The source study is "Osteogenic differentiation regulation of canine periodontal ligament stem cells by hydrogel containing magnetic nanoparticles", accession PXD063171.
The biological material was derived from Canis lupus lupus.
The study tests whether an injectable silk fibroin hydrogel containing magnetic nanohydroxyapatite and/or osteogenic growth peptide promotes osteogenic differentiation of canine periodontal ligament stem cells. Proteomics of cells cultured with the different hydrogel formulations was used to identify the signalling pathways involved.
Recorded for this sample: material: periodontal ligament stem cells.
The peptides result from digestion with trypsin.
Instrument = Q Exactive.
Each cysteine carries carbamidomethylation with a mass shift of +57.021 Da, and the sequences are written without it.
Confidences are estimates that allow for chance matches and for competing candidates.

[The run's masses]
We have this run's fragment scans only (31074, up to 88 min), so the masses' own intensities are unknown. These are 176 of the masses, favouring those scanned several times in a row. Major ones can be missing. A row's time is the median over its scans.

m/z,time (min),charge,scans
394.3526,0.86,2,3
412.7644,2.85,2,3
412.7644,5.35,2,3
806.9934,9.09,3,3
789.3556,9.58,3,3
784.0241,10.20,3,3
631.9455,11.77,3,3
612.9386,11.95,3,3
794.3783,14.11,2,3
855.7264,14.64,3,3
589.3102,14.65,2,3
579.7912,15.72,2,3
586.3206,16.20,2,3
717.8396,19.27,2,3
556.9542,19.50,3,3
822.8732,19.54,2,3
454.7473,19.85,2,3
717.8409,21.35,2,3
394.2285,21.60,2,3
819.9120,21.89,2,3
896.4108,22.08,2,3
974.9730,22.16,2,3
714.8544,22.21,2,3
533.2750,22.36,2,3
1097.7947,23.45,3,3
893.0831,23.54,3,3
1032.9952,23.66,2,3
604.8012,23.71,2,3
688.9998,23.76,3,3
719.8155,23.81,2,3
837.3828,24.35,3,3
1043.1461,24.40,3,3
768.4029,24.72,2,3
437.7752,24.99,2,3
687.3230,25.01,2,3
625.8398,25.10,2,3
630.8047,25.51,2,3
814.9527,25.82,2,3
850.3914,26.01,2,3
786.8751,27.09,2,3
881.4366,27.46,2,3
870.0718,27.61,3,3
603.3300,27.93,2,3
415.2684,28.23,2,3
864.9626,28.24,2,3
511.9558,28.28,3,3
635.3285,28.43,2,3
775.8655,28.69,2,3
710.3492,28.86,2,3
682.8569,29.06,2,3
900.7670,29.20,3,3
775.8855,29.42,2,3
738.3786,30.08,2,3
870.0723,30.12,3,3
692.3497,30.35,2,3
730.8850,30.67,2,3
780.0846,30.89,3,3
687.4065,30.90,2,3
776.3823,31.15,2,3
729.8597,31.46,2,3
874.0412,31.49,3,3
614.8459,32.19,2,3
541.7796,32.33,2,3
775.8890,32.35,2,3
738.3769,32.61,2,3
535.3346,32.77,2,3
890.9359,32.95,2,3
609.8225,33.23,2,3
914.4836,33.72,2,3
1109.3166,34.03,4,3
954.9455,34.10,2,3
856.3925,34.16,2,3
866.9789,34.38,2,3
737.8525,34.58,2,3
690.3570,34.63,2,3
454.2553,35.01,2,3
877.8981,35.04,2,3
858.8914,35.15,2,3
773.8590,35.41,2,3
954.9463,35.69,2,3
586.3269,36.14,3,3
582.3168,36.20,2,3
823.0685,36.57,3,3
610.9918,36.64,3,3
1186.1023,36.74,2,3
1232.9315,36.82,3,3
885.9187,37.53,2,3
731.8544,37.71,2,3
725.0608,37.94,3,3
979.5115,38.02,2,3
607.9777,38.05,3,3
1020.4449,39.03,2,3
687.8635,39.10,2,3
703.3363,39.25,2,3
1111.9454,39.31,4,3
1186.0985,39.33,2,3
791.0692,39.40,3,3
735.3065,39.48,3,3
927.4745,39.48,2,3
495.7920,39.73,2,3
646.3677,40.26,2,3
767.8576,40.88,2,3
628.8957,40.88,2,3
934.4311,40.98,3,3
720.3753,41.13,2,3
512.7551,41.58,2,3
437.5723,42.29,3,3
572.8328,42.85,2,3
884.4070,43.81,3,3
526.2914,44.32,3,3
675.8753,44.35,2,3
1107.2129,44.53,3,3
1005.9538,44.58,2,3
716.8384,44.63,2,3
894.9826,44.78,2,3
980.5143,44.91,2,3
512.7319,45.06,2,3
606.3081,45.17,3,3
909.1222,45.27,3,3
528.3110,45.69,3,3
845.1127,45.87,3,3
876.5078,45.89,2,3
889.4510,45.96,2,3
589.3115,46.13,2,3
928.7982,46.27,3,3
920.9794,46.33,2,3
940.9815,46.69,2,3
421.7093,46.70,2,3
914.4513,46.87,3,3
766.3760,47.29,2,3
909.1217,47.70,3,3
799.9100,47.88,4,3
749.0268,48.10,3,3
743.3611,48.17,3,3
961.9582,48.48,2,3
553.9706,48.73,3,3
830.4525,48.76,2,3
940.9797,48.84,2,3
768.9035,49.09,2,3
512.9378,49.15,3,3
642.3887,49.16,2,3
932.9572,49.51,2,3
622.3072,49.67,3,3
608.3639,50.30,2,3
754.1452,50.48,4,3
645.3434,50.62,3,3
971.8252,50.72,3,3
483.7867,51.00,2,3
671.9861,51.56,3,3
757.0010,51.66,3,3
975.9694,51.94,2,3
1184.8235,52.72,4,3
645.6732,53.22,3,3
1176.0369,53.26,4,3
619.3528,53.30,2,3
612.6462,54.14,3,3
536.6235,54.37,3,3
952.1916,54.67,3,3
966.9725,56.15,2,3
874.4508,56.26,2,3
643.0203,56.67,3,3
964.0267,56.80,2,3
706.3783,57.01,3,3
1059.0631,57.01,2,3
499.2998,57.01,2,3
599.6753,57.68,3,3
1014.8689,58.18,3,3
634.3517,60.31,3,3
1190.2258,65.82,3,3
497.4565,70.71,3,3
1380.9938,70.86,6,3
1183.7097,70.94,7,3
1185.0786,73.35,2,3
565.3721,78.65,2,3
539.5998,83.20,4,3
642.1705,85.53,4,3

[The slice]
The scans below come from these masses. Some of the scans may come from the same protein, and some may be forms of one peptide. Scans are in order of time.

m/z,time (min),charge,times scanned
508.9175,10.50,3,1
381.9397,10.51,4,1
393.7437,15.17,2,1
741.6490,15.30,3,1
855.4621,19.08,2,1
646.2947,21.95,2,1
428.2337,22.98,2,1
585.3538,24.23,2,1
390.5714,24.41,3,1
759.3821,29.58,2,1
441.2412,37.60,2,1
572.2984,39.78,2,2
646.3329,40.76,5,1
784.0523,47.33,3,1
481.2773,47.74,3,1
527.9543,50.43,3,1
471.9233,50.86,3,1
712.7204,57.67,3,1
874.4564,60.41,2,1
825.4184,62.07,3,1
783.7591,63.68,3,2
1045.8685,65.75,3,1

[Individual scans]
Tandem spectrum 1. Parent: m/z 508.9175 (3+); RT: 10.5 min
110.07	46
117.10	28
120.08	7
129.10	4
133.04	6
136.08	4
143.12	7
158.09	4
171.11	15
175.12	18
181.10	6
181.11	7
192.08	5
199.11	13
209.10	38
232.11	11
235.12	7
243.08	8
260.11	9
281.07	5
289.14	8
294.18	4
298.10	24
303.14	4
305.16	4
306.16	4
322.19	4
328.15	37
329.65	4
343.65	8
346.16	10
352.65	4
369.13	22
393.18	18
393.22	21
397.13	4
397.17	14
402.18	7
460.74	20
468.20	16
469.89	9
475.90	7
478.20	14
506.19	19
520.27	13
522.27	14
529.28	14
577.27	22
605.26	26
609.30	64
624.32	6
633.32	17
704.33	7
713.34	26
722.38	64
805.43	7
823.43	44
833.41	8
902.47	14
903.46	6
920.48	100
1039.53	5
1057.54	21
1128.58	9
Ion assignments:
- 175.12: y1
- 322.19: y2
- 393.22: y3
- 522.27: y4
- 609.30: y5
- 722.38: y6
- 823.43: y7
- 920.48: y8
- 460.74: y8^2+
- 1057.54: y9
- 529.28: y9^2+
- 1128.58: y10
- 633.32: y11^2+
- 713.34: y12^2+
- 475.90: y12^3+
- 260.11: b2
- 468.20: b4
- 605.26: b5
- 303.14: b5^2+
- 402.18: b7^2+
- 158.09: y1-NH3
- 305.16: y2-NH3
- 805.43: y7-H2O
- 902.47: y8-H2O
- 903.46: y8-NH3
- 1039.53: y9-H2O
- 520.27: y9-H2O^2+
- 624.32: y11-H2O^2+
- 704.33: y12-H2O^2+
- 393.18: b7-H2O^2+
- 232.11: a2
- 577.27: a5
- 171.11: int PT-CO
- 181.10: int PT-H2O
- 199.11: int PT
- 209.10: int HA
- 235.12: int HP
- 298.10: int CH
- 306.16: int AHP
- 346.16: int HAH
- 369.13: int CHA
- 506.19: int CHAH
- 110.07: H immonium
- 120.08: F immonium
- 133.04: C(cam) immonium
Call: VCHAHPTLSEAFR, confident, 99%
Protein: Dihydrolipoyl dehydrogenase, mitochondrial (DLD, P49819)

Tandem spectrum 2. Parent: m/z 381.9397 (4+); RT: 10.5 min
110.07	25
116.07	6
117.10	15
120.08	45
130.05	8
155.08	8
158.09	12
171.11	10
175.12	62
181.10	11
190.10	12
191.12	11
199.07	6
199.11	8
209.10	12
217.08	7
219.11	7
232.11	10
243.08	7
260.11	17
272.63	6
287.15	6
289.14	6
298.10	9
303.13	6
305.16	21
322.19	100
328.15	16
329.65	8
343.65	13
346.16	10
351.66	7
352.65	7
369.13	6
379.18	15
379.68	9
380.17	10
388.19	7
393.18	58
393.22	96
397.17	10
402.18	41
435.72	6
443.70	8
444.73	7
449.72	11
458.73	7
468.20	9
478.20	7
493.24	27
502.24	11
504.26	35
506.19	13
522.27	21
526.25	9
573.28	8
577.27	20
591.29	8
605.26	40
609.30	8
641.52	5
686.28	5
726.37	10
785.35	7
Same neutral mass as scan 1, in a different charge state and at about the same time. Recurring here: scan 1's b5, b5^2+, b7^2+, y1, y2, y3, y4 and y5.
Ion assignments:
- 175.12: y1
- 322.19: y2
- 393.22: y3
- 522.27: y4
- 609.30: y5
- 260.11: b2
- 397.17: b3
- 468.20: b4
- 605.26: b5
- 303.13: b5^2+
- 351.66: b6^2+
- 402.18: b7^2+
- 458.73: b8^2+
- 502.24: b9^2+
- 158.09: y1-NH3
- 305.16: y2-NH3
- 504.26: y4-H2O
- 591.29: y5-H2O
- 785.35: b7-H2O
- 393.18: b7-H2O^2+
- 449.72: b8-H2O^2+
- 493.24: b9-H2O^2+
- 232.11: a2
- 577.27: a5
- 171.11: int PT-CO
- 181.10: int PT-H2O
- 191.12: int AF-CO
- 199.07: int SE-H2O
- 199.11: int PT
- 209.10: int HA
- 217.08: int SE
- 219.11: int AF
- 298.10: int CH
- 346.16: int HAH
- 369.13: int CHA
- 506.19: int CHAH
- 110.07: H immonium
- 120.08: F immonium
Call: VCHAHPTLSEAFR, confident, 99%
Protein: Dihydrolipoyl dehydrogenase, mitochondrial (DLD, P49819)

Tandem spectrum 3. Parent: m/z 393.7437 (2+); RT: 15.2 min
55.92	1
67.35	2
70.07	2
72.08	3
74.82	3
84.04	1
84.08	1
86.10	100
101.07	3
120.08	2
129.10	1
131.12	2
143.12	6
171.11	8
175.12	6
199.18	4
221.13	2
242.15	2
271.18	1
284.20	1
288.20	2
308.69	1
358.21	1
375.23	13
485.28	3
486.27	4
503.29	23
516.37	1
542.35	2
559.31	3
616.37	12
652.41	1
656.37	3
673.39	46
Ion assignments:
- 175.12: y1
- 288.20: y2
- 375.23: y3
- 503.29: y4
- 616.37: y5
- 308.69: y5^2+
- 673.39: y6
- 171.11: b2
- 284.20: b3
- 271.18: y2-NH3
- 358.21: y3-NH3
- 485.28: y4-H2O
- 486.27: y4-NH3
- 656.37: y6-NH3
- 143.12: a2
- 242.15: int LQ
- 84.04: Q-NH3 immonium
- 86.10: L/I immonium
- 101.07: Q immonium
Call: LGLQSLR, confident, 99%
Protein: ADP-ribosylation factor (ARF4, A0A8C0PK84)

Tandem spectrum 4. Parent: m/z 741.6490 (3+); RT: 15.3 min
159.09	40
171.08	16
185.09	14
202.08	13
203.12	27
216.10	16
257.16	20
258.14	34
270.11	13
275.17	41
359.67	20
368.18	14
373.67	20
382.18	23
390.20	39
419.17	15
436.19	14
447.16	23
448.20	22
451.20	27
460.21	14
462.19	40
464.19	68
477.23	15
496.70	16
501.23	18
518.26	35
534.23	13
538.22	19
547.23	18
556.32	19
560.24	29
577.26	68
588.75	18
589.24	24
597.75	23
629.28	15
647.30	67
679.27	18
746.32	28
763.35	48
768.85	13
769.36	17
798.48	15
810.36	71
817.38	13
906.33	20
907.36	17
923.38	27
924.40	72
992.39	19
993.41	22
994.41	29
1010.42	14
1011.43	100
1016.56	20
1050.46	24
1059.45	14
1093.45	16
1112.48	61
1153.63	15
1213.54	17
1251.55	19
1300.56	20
Ion assignments: none made
Call: none found

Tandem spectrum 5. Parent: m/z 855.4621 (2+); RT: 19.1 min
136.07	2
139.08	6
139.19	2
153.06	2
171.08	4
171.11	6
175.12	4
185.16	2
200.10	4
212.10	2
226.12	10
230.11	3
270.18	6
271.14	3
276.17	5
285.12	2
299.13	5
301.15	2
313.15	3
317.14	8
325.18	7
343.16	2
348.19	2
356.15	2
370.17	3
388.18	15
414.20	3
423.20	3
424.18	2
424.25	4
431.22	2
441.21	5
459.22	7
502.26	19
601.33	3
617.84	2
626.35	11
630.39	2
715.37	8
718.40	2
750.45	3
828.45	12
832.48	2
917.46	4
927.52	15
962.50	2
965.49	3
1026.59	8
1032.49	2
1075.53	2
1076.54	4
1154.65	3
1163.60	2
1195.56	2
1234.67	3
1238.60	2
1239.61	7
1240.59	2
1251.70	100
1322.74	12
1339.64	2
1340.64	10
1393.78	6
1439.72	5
Ion assignments:
- 175.12: y1
- 276.17: y2
- 502.26: y4
- 601.33: y5
- 715.37: y6
- 828.45: y7
- 927.52: y8
- 1026.59: y9
- 1154.65: y10
- 1251.70: y11
- 626.35: y11^2+
- 1322.74: y12
- 1393.78: y13
- 317.14: b3
- 388.18: b4
- 459.22: b5
- 1234.67: y11-NH3
- 617.84: y11-NH3^2+
- 171.08: b2-H2O
- 299.13: b3-H2O
- 370.17: b4-H2O
- 441.21: b5-H2O
- 431.22: a5
- 200.10: int QA
- 212.10: int TQ-H2O
- 226.12: int PQ
- 230.11: int TQ
- 271.14: int QAA
- 301.15: int TQA
- 325.18: int PQV
- 424.25: int PQVV
Call: STQAAPQVVLNVPETR, confident, 99%
Protein: Mitochondrial-processing peptidase subunit beta (PMPCB, A0A8C0SQP4)

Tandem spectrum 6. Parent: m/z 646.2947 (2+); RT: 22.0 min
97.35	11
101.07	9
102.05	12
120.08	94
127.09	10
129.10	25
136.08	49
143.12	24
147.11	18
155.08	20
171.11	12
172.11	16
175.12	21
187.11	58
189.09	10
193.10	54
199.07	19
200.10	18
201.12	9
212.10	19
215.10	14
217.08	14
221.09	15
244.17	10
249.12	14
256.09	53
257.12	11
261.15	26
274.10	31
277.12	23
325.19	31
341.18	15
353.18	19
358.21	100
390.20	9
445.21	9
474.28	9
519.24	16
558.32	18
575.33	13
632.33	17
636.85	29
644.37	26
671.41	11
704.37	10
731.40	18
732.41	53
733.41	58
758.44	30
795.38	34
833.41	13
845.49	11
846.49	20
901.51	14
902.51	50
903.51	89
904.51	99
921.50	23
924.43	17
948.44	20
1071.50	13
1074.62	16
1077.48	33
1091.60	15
Ion assignments:
- 147.11: y1
- 261.15: y2
- 390.20: y3
- 519.24: y4
- 632.33: y5
- 795.38: y6
- 924.43: y7
- 1071.50: y8
- 221.09: b2
- 129.10: y1-H2O
- 193.10: a2
- 102.05: E immonium
- 120.08: F immonium
- 136.08: Y immonium
Call: GYFEYIEENK, confident, 99%
Protein: Heterogeneous nuclear ribonucleoprotein U (HNRNPU, A0A8C0Q5X6)
Another precursor seems to contribute: QAGLYSISLPNK [z=2] - b2 200.10, b3 257.12, y3 358.21, y5 558.32, y6 671.41, y7 758.44, y8 921.50, y10 1091.60

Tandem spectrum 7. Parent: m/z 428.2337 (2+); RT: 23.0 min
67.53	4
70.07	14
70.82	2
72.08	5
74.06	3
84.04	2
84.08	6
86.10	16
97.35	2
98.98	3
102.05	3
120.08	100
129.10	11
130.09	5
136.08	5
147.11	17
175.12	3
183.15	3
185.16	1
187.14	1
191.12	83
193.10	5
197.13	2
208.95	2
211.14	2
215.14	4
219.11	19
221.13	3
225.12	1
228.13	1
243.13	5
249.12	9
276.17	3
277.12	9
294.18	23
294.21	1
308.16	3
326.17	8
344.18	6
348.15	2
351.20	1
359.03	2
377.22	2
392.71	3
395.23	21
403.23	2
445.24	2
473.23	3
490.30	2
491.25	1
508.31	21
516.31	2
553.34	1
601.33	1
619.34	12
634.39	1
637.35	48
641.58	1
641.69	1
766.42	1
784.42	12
Ion assignments:
- 147.11: y1
- 294.18: y2
- 395.23: y3
- 508.31: y4
- 637.35: y5
- 784.42: y6
- 392.71: y6^2+
- 219.11: b2
- 348.15: b3
- 129.10: y1-H2O
- 130.09: y1-NH3
- 276.17: y2-H2O
- 377.22: y3-H2O
- 490.30: y4-H2O
- 619.34: y5-H2O
- 766.42: y6-H2O
- 191.12: a2
- 187.14: int LT-CO
- 197.13: int LT-H2O
- 215.14: int LT
- 221.13: int TF-CO
- 225.12: int EL-H2O
- 243.13: int EL
- 249.12: int TF
- 277.12: int FE
- 326.17: int ELT-H2O
- 344.18: int ELT
- 491.25: int FELT
- 74.06: T immonium
- 84.04: E-H2O immonium
- 84.08: K-NH3 immonium
- 86.10: L/I immonium
- 102.05: E immonium
- 120.08: F immonium
Call: AFELTFK, confident, 99%
Protein: Dolichyl-diphosphooligosaccharide--protein glycosyltransferase 48 kDa subunit (DDOST, Q05052)

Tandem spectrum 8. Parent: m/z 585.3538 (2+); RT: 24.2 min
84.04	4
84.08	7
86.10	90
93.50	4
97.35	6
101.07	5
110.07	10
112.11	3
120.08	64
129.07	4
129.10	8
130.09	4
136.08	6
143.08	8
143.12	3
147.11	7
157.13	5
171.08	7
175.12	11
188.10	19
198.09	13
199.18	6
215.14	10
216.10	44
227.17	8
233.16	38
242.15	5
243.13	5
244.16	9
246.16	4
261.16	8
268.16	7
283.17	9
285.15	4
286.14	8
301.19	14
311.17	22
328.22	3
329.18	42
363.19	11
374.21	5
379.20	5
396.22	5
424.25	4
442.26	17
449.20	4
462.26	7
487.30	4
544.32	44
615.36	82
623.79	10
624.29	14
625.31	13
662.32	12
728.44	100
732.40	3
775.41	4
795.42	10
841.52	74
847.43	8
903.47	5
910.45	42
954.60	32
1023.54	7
Ion assignments:
- 175.12: y1
- 246.16: y2
- 374.21: y3
- 487.30: y4
- 544.32: y5
- 615.36: y6
- 728.44: y7
- 841.52: y8
- 954.60: y9
- 216.10: b2
- 329.18: b3
- 442.26: b4
- 198.09: b2-H2O
- 311.17: b3-H2O
- 424.25: b4-H2O
- 188.10: a2
- 301.19: a3
- 129.07: int AG
- 199.18: int LL-CO
- 215.14: int TL
- 227.17: int LL
- 242.15: int LQ
- 328.22: int TLL
- 84.04: Q-NH3 immonium
- 86.10: L/I immonium
- 101.07: Q immonium
Call: NTLLIAGLQAR, confident, 99%
Protein: Dolichyl-diphosphooligosaccharide--protein glycosyltransferase 48 kDa subunit (DDOST, Q05052)

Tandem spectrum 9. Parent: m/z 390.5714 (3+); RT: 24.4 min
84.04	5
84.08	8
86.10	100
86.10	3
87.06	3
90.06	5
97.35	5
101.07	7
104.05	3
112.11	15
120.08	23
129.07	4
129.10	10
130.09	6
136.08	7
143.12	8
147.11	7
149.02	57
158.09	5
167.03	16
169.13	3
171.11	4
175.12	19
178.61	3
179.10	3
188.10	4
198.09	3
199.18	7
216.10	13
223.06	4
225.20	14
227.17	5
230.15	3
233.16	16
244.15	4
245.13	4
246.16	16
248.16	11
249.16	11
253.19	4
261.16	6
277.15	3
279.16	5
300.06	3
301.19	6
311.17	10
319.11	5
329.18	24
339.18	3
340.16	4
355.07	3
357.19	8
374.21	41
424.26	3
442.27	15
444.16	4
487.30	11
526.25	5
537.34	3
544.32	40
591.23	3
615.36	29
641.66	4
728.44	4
The same neutral mass as scan 8, in a different charge state and at about the same time. Recurring here: that scan's b4, y1, y2, y3, y4, y5, y6 and y7.
Ion assignments:
- 175.12: y1
- 246.16: y2
- 374.21: y3
- 487.30: y4
- 244.15: y4^2+
- 544.32: y5
- 615.36: y6
- 728.44: y7
- 216.10: b2
- 329.18: b3
- 442.27: b4
- 158.09: y1-NH3
- 357.19: y3-NH3
- 179.10: y3-NH3^2+
- 198.09: b2-H2O
- 311.17: b3-H2O
- 424.26: b4-H2O
- 537.34: b5-H2O
- 87.06: a1
- 188.10: a2
- 301.19: a3
- 129.07: int AG
- 143.12: int GL-CO
- 171.11: int GL
- 199.18: int LL-CO
- 227.17: int LL
- 84.04: Q-NH3 immonium
- 86.10: L/I immonium
- 101.07: Q immonium
Call: NTLLIAGLQAR, confident, 99%
Protein: Dolichyl-diphosphooligosaccharide--protein glycosyltransferase 48 kDa subunit (DDOST, Q05052)

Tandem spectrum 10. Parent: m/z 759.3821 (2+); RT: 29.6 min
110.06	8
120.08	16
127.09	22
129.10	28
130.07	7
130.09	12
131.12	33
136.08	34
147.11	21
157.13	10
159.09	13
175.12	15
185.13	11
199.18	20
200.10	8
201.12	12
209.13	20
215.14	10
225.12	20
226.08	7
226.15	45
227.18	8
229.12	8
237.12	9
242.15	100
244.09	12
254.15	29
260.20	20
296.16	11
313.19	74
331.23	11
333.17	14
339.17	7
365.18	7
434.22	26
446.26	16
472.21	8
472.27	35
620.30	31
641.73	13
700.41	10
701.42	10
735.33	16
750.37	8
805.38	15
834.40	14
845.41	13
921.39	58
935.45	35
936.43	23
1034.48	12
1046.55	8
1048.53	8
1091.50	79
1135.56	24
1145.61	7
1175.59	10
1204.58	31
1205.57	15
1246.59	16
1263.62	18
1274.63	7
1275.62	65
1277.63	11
Ion assignments:
- 147.11: y1
- 333.17: y3
- 434.22: y4
- 620.30: y5
- 735.33: y6
- 921.39: y8
- 1034.48: y9
- 1091.50: y10
- 1204.58: y11
- 1275.62: y12
- 242.15: b2
- 313.19: b3
- 129.10: y1-H2O
- 130.09: y1-NH3
- 225.12: b2-NH3
- 296.16: b3-NH3
- 750.37: precursor-NH3^2+
- 157.13: int AL-CO
- 185.13: int AL
- 200.10: int QA
- 159.09: W immonium
Call: IQALGLGEDWTGEK with an M+1 precursor, fairly confident, 90%

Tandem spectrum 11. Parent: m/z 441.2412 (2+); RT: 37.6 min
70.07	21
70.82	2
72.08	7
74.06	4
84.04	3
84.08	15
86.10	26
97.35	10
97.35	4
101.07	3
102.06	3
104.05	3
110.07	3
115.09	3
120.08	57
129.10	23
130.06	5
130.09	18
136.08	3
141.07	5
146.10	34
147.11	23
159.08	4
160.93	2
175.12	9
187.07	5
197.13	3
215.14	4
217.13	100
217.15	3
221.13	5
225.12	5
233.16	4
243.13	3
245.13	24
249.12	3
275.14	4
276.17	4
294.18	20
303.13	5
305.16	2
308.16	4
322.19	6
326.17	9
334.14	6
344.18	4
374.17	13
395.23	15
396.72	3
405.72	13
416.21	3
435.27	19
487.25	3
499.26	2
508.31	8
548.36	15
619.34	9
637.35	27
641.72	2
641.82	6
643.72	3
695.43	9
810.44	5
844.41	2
Ion assignments: none made
Call: no confident match

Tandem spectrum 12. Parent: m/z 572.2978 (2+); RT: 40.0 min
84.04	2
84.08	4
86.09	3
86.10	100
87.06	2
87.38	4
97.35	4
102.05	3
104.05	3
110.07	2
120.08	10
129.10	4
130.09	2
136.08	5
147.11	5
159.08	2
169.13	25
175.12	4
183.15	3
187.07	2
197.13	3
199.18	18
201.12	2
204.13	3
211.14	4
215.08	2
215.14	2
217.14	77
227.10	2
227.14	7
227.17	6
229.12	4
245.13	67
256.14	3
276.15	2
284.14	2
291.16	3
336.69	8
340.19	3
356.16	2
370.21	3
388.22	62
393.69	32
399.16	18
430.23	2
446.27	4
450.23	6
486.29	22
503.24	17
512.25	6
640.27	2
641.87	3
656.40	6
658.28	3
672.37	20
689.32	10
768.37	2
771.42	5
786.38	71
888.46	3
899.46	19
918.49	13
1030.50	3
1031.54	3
Ion assignments:
- 147.11: y1
- 204.13: y2
- 291.16: y3
- 388.22: y4
- 503.24: y5
- 689.32: y6
- 786.38: y7
- 393.69: y7^2+
- 899.46: y8
- 450.23: y8^2+
- 1030.50: y9
- 245.13: b2
- 129.10: y1-H2O
- 130.09: y1-NH3
- 370.21: y4-H2O
- 768.37: y7-H2O
- 217.14: a2
- 183.15: int LP-CO
- 211.14: int LP
- 256.14: int PW-CO
- 284.14: int PW
- 399.16: int PWD
- 640.27: int PWDPSG
- 84.08: K-NH3 immonium
- 86.10: L/I immonium
- 104.05: M immonium
Call: IMLPWDPSGK, confident, 99%
Protein: Small ribosomal subunit protein uS3 (RPS3, E2RH47)

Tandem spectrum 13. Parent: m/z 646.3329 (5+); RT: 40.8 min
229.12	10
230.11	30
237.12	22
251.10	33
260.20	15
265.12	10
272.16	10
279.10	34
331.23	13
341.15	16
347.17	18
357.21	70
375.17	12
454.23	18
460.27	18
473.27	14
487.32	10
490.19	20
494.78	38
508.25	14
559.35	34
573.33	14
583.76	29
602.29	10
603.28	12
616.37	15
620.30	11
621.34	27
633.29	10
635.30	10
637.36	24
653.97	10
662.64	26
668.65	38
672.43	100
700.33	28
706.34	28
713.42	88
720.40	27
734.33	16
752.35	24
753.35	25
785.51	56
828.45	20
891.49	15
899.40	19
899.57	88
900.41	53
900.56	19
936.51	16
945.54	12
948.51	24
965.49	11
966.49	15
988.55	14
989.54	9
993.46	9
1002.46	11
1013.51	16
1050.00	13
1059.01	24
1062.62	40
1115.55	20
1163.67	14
Ion assignments:
- 260.20: y2
- 487.32: y4
- 616.37: y5
- 713.42: y6
- 357.21: y6^2+
- 828.45: y7
- 272.16: b3
- 583.76: b10^2+
- 633.29: b11^2+
- 734.33: b13^2+
- 1002.46: b18^2+
- 668.65: b18^3+
- 1059.01: b19^2+
- 706.34: b19^3+
- 1115.55: b20^2+
- 993.46: b18-H2O^2+
- 1050.00: b19-H2O^2+
- 341.15: int PEN
- 454.23: int PENL
Call: TAVIDHHNYDVSDLGQHTLIVADPENLLK, fairly confident, 90%
Protein: Dolichyl-diphosphooligosaccharide--protein glycosyltransferase 48 kDa subunit (DDOST, Q05052)
Another precursor seems to contribute: GATYNIIVEALK [z=2] - b3 230.11, y3 331.23, y4 460.27, y5 559.35, y6 672.43, y7 785.51, y9 1062.62, y10 1163.67

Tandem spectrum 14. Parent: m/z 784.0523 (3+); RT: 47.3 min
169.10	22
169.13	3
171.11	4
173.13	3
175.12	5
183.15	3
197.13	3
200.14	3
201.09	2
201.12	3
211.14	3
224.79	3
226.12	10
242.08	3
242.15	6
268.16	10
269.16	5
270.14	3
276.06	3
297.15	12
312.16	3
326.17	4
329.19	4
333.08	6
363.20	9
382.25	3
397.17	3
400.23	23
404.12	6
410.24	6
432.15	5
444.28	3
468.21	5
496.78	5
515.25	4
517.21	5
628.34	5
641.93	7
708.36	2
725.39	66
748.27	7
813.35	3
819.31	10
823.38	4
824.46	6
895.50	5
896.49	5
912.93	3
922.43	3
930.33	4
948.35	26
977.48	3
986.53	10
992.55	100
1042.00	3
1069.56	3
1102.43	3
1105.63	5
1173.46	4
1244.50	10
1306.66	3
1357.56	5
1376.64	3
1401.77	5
Ion assignments:
- 175.12: y1
- 329.19: y3
- 400.23: y4
- 515.25: y5
- 628.34: y6
- 725.39: y7
- 363.20: y7^2+
- 824.46: y8
- 895.50: y9
- 992.55: y10
- 496.78: y10^2+
- 1105.63: y11
- 1401.77: y15
- 276.06: b2
- 333.08: b3
- 404.12: b4
- 517.21: b5
- 748.27: b7
- 819.31: b8
- 948.35: b9
- 1102.43: b11
- 1173.46: b12
- 1244.50: b13
- 312.16: y3-NH3
- 708.36: y7-NH3
- 930.33: b9-H2O
- 169.10: int PA
- 169.13: int VP-CO
- 171.11: int AV
- 183.15: int LP-CO
- 197.13: int VP
- 201.09: int AE
- 211.14: int LP
- 226.12: int PGA
- 242.15: int GAL
- 268.16: int PAV
- 297.15: int PGAA
- 326.17: int PLD
- 410.24: int PGAAL
- 432.15: int CAAE
Call: DCGALCAAEPGAALPAVPLDAPGR with an M+1 precursor, confident, 99%
Protein: procollagen-proline 3-dioxygenase (P3H3, A0A8C0TR56)

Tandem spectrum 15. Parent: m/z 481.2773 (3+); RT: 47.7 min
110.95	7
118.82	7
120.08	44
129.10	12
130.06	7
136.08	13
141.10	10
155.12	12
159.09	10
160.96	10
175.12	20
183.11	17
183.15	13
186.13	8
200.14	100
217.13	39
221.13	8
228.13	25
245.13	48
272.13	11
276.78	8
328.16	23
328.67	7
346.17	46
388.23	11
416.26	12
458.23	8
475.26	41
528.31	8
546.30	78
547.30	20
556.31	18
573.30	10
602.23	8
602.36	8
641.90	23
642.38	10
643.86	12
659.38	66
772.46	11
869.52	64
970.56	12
Ion assignments:
- 175.12: y1
- 388.23: y3
- 475.26: y4
- 546.30: y5
- 659.38: y6
- 772.46: y7
- 869.52: y8
- 970.56: y9
- 228.13: b2
- 573.30: b5
- 272.13: y2-NH3
- 458.23: y4-NH3
- 200.14: a2
- 217.13: int PF-CO
- 245.13: int PF
- 328.16: int PFT-H2O
- 346.17: int PFT
- 556.31: int PFTPI
- 120.08: F immonium
Call: NLPFTPILASVNR, confident, 99%
Protein: Choline transporter-like protein (SLC44A1, A0A8P0T1E6)

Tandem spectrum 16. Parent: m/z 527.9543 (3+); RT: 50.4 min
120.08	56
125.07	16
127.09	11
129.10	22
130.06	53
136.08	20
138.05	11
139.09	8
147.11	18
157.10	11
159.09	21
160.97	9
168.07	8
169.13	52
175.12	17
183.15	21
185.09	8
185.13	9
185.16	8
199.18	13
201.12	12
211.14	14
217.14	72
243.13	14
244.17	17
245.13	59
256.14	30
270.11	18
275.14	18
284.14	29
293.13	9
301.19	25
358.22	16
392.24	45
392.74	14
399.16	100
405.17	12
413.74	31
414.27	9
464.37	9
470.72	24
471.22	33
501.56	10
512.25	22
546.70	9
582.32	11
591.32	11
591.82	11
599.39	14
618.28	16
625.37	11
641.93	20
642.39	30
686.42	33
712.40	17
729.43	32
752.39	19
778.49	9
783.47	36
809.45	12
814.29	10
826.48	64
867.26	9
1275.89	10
Relative to scan 12, this peptide measures about 438.26 Da heavier. Recurring here: scan 12's b2 and y1. Moved by the same mass: that scan's y2 to 642.39 (y6 here), y3 to 729.43 (y7 here), y4 to 826.48 (y8 here).
Ion assignments:
- 147.11: y1
- 244.17: y2
- 301.19: y3
- 414.27: y4
- 642.39: y6
- 729.43: y7
- 826.48: y8
- 413.74: y8^2+
- 245.13: b2
- 358.22: b3
- 129.10: y1-H2O
- 625.37: y6-NH3
- 712.40: y7-NH3
- 809.45: y8-NH3
- 217.14: a2
- 399.16: int PWD
- 512.25: int LPWD
- 159.09: W immonium
Call: IMLPWDPSGK[+43.0058]IGPK, fairly confident, 90%
Protein: Small ribosomal subunit protein uS3 (RPS3, E2RH47)

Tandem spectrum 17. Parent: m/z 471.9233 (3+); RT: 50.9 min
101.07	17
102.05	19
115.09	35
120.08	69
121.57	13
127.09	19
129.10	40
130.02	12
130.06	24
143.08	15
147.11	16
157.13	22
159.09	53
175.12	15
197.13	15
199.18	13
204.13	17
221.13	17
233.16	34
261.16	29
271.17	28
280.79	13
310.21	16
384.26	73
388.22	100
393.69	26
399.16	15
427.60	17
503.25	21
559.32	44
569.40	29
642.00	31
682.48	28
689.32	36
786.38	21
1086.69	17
Compared with scan 12, the neutral mass is about 270.17 Da heavier. Recurring here: that scan's y1, y2, y4, y5, y6, y7 and y7^2+.
Ion assignments:
- 147.11: y1
- 204.13: y2
- 388.22: y4
- 503.25: y5
- 689.32: y6
- 786.38: y7
- 393.69: y7^2+
- 271.17: b2
- 384.26: b3
- 129.10: y1-H2O
- 127.09: b2-H2O^2+
- 159.09: W immonium
Call: VK[+43.0058]IMLPWDPSGK, leaning, 70% or [+43.0058]-VKIMLPWDPSGK, doubtful, 20%
The doubt is over which residue is modified.
Protein: Small ribosomal subunit protein uS3 (RPS3, E2RH47)

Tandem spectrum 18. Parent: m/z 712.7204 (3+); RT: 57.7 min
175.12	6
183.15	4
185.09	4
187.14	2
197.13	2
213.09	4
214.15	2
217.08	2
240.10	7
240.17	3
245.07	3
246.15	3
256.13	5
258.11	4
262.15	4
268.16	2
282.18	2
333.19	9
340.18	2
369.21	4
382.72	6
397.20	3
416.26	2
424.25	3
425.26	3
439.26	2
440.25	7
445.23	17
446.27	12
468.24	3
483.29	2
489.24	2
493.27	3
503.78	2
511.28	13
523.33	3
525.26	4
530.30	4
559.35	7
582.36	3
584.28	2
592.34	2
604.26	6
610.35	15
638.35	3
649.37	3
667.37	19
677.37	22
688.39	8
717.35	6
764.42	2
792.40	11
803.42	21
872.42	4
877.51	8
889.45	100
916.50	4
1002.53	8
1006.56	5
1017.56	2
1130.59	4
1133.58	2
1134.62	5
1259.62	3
Ion assignments:
- 175.12: y1
- 416.26: y3
- 530.30: y4
- 677.37: y5
- 792.40: y6
- 889.45: y7
- 445.23: y7^2+
- 1002.53: y8
- 1130.59: y9
- 1259.62: y10
- 185.09: b2
- 256.13: b3
- 369.21: b4
- 440.25: b5
- 511.28: b6
- 610.35: b7
- 667.37: b8
- 764.42: b9
- 877.51: b10
- 1006.56: b11
- 1134.62: b12
- 872.42: y7-NH3
- 493.27: b6-H2O
- 592.34: b7-H2O
- 649.37: b8-H2O
- 483.29: a6
- 582.36: a7
- 213.09: int PD
- 240.10: int EQ-H2O
- 258.11: int EQ
- 268.16: int GPI
- 282.18: int PAL
- 340.18: int PIE
- 397.20: int GPIE
- 424.25: int PALAA
Call: SPALAAVGPIEQLPDFNQIR, confident, 98%
Protein: Mitochondrial-processing peptidase subunit beta (PMPCB, A0A8C0SQP4)

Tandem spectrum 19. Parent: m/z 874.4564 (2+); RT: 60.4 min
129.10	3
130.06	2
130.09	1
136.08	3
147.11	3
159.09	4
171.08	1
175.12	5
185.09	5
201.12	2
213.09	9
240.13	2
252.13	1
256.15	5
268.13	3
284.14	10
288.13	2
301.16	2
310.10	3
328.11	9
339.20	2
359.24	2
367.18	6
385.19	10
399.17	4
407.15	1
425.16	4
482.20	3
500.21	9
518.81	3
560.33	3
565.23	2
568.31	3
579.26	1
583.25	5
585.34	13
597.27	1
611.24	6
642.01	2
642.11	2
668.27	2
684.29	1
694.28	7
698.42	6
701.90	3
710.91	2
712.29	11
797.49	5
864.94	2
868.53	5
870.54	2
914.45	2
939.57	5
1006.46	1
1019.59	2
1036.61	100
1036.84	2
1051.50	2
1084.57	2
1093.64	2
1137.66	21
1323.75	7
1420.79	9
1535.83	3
Ion assignments:
- 175.12: y1
- 359.24: y3
- 585.34: y5
- 698.42: y6
- 797.49: y7
- 868.53: y8
- 939.57: y9
- 1036.61: y10
- 518.81: y10^2+
- 1137.66: y11
- 1323.75: y12
- 1420.79: y13
- 710.91: y13^2+
- 1535.83: y14
- 213.09: b2
- 328.11: b3
- 425.16: b4
- 611.24: b5
- 712.29: b6
- 568.31: y5-NH3
- 1019.59: y10-NH3
- 560.33: y11-H2O^2+
- 701.90: y13-H2O^2+
- 310.10: b3-H2O
- 407.15: b4-H2O
- 694.28: b6-H2O
- 185.09: a2
- 583.25: a5
- 240.13: int PAA
- 256.15: int PW-CO
- 284.14: int PW
- 288.13: int WT
- 339.20: int PAAV
- 367.18: int PWT-H2O
- 385.19: int PWT
- 399.17: int DPW
- 500.21: int DPWT
- 597.27: int PDPWT
- 159.09: W immonium
Call: DPDPWTPAAVIPEALR, confident, 99%
Protein: procollagen-proline 3-dioxygenase (P3H3, A0A8C0TR56)

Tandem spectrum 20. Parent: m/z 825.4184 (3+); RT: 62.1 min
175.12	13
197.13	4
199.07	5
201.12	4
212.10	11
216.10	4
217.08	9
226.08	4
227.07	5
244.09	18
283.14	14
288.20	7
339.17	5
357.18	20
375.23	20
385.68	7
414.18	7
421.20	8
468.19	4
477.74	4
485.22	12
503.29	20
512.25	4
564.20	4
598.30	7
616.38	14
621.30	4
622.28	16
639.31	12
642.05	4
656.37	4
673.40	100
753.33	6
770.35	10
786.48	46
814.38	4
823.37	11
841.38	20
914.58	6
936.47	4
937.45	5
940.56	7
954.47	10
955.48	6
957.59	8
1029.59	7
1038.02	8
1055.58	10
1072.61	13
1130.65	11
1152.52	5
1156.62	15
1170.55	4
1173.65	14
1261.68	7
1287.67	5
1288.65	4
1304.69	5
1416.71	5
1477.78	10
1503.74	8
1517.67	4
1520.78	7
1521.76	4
Relative to scan 3, this peptide measures about 1687.76 Da heavier. The peaks in common include that scan's y1, y2, y3, y4, y5 and y6.
Ion assignments:
- 175.12: y1
- 288.20: y2
- 375.23: y3
- 503.29: y4
- 616.38: y5
- 673.40: y6
- 786.48: y7
- 957.59: y8
- 1072.61: y9
- 1173.65: y10
- 1304.69: y11
- 1520.78: y13
- 244.09: b2
- 357.18: b3
- 639.31: b6
- 770.35: b7
- 841.38: b8
- 954.47: b9
- 1170.55: b11
- 1517.67: b14
- 656.37: y6-NH3
- 940.56: y8-NH3
- 1055.58: y9-NH3
- 1156.62: y10-NH3
- 1287.67: y11-NH3
- 1416.71: y12-NH3
- 1503.74: y13-NH3
- 226.08: b2-H2O
- 227.07: b2-NH3
- 339.17: b3-H2O
- 621.30: b6-H2O
- 622.28: b6-NH3
- 753.33: b7-NH3
- 823.37: b8-H2O
- 936.47: b9-H2O
- 937.45: b9-NH3
- 1152.52: b11-H2O
- 216.10: a2
- 199.07: int SE-H2O
- 201.12: int IS
- 212.10: int PN
- 217.08: int SE
- 283.14: int PNA
- 414.18: int PNAM
- 485.22: int PNAMA
- 598.30: int PNAMAI
Call: QDLPNAMAISEMTDK[+43.0058]LGLQSLR, fairly confident, 90%
Protein: ADP-ribosylation factor (ARF4, A0A8C0PK84)

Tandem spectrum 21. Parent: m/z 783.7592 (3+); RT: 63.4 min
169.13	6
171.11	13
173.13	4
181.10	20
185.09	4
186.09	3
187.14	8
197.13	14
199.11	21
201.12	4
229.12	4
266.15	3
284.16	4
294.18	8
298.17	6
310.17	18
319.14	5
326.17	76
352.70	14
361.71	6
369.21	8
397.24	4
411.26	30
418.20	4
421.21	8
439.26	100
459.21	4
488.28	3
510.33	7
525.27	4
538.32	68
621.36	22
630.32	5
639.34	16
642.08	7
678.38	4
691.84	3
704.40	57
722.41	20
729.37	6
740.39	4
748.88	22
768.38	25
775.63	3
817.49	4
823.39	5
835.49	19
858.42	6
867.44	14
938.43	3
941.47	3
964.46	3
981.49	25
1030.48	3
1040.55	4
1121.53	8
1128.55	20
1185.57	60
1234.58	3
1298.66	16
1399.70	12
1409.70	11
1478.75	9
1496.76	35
Ion assignments:
- 310.17: y2
- 639.34: y5
- 768.38: y6
- 867.44: y7
- 981.49: y8
- 1128.55: y9
- 1185.57: y10
- 1298.66: y11
- 1399.70: y12
- 1496.76: y13
- 748.88: y13^2+
- 197.13: b2
- 326.17: b3
- 439.26: b4
- 538.32: b5
- 421.21: y3-H2O
- 964.46: y8-NH3
- 691.84: y12-NH3^2+
- 1478.75: y13-H2O
- 621.36: b6-H2O
- 722.41: b7-H2O
- 835.49: b8-H2O
- 169.13: a2
- 298.17: a3
- 411.26: a4
- 510.33: a5
- 171.11: int IG
- 173.13: int VT-CO
- 181.10: int PT-H2O
- 199.11: int PT
- 201.12: int VT
- 229.12: int VE
- 319.14: int GFN
- 369.21: int PTIG
- 418.20: int GFNV
- 459.21: int ETVE
- 630.32: int PTIGFN
Call: [+26.0157]-LGEIVTTIPTIGFNVETVEYK, fairly confident, 90%
Protein: ADP-ribosylation factor (ARF4, A0A8C0PK84)

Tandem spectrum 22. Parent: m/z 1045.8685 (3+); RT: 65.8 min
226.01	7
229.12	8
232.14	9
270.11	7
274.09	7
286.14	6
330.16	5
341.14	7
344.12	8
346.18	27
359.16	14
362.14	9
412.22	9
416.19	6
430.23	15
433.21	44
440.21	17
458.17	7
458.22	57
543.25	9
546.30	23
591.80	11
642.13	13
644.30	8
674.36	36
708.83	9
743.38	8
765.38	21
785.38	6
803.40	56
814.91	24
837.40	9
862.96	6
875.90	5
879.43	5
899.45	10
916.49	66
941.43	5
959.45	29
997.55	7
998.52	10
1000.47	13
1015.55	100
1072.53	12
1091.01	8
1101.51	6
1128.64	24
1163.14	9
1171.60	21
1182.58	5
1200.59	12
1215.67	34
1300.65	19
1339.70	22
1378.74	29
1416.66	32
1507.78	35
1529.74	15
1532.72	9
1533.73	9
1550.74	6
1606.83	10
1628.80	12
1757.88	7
Ion assignments:
- 232.14: y2
- 346.18: y3
- 433.21: y4
- 546.30: y5
- 674.36: y6
- 803.40: y7
- 916.49: y8
- 1015.55: y9
- 1128.64: y10
- 1215.67: y11
- 1378.74: y12
- 1507.78: y13
- 1606.83: y14
- 1339.70: y24^2+
- 286.14: b3
- 458.22: b5
- 837.40: b9
- 1000.47: b10
- 1101.51: b11
- 1200.59: b12
- 1416.66: b14
- 1529.74: b15
- 1628.80: b16
- 1757.88: b17
- 416.19: y4-NH3
- 785.38: y7-H2O
- 899.45: y8-NH3
- 997.55: y9-H2O
- 998.52: y9-NH3
- 440.21: b5-H2O
- 1182.58: b12-H2O
- 430.23: a5
- 229.12: int DL
- 330.16: int TDL
- 359.16: int GETA
- 543.25: int PPNAY
- 644.30: int PPNAYT
Call: VGETAPPNAYTVTDLVEYSIVIEQLSNGR, confident, 99%
Protein: Dolichyl-diphosphooligosaccharide--protein glycosyltransferase 48 kDa subunit (DDOST, Q05052)

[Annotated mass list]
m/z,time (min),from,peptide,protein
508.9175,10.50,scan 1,VCHAHPTLSEAFR,DLD
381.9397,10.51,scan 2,VCHAHPTLSEAFR,DLD
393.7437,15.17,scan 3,LGLQSLR,ARF4
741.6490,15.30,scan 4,unassigned,-
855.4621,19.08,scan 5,STQAAPQVVLNVPETR,PMPCB
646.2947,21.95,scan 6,GYFEYIEENK,HNRNPU
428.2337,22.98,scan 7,AFELTFK,DDOST
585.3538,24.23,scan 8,NTLLIAGLQAR,DDOST
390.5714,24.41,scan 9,NTLLIAGLQAR,DDOST
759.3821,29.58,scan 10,IQALGLGEDWTGEK with an M+1 precursor,-
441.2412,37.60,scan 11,unassigned,-
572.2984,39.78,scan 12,IMLPWDPSGK,RPS3
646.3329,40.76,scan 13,TAVIDHHNYDVSDLGQHTLIVADPENLLK,DDOST
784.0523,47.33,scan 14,DCGALCAAEPGAALPAVPLDAPGR with an M+1 precursor,P3H3
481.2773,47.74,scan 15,NLPFTPILASVNR,SLC44A1
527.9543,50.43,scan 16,IMLPWDPSGK[+43.0058]IGPK,RPS3
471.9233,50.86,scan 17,VK[+43.0058]IMLPWDPSGK (site uncertain),RPS3
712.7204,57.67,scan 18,SPALAAVGPIEQLPDFNQIR,PMPCB
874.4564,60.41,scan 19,DPDPWTPAAVIPEALR,P3H3
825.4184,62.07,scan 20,QDLPNAMAISEMTDK[+43.0058]LGLQSLR,ARF4
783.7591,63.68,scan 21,[+26.0157]-LGEIVTTIPTIGFNVETVEYK,ARF4
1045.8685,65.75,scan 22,VGETAPPNAYTVTDLVEYSIVIEQLSNGR,DDOST

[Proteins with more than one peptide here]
- Scans 3, 20 and 21: 3 peptides of ADP-ribosylation factor (ARF4, A0A8C0PK84). These scans cover residues 39-59 and 128-149 of its 180 residues.
- Scans 5 and 18: 2 peptides of Mitochondrial-processing peptidase subunit beta (PMPCB, A0A8C0SQP4). These scans cover residues 68-83 and 486-505 of its 513 residues.
- Scans 7, 8, 9, 13 and 22: 4 peptides of Dolichyl-diphosphooligosaccharide--protein glycosyltransferase 48 kDa subunit (DDOST, Q05052). These scans cover residues 60-66, 143-171, 229-239 and 305-333 of its 445 residues.
- Scans 12, 16 and 17: 3 peptides of Small ribosomal subunit protein uS3 (RPS3, E2RH47). These scans cover residues 186-201 of its 243 residues.
- Scans 14 and 19: 2 peptides of procollagen-proline 3-dioxygenase (P3H3, A0A8C0TR56). These scans cover residues 76-99 and 427-442 of its 762 residues.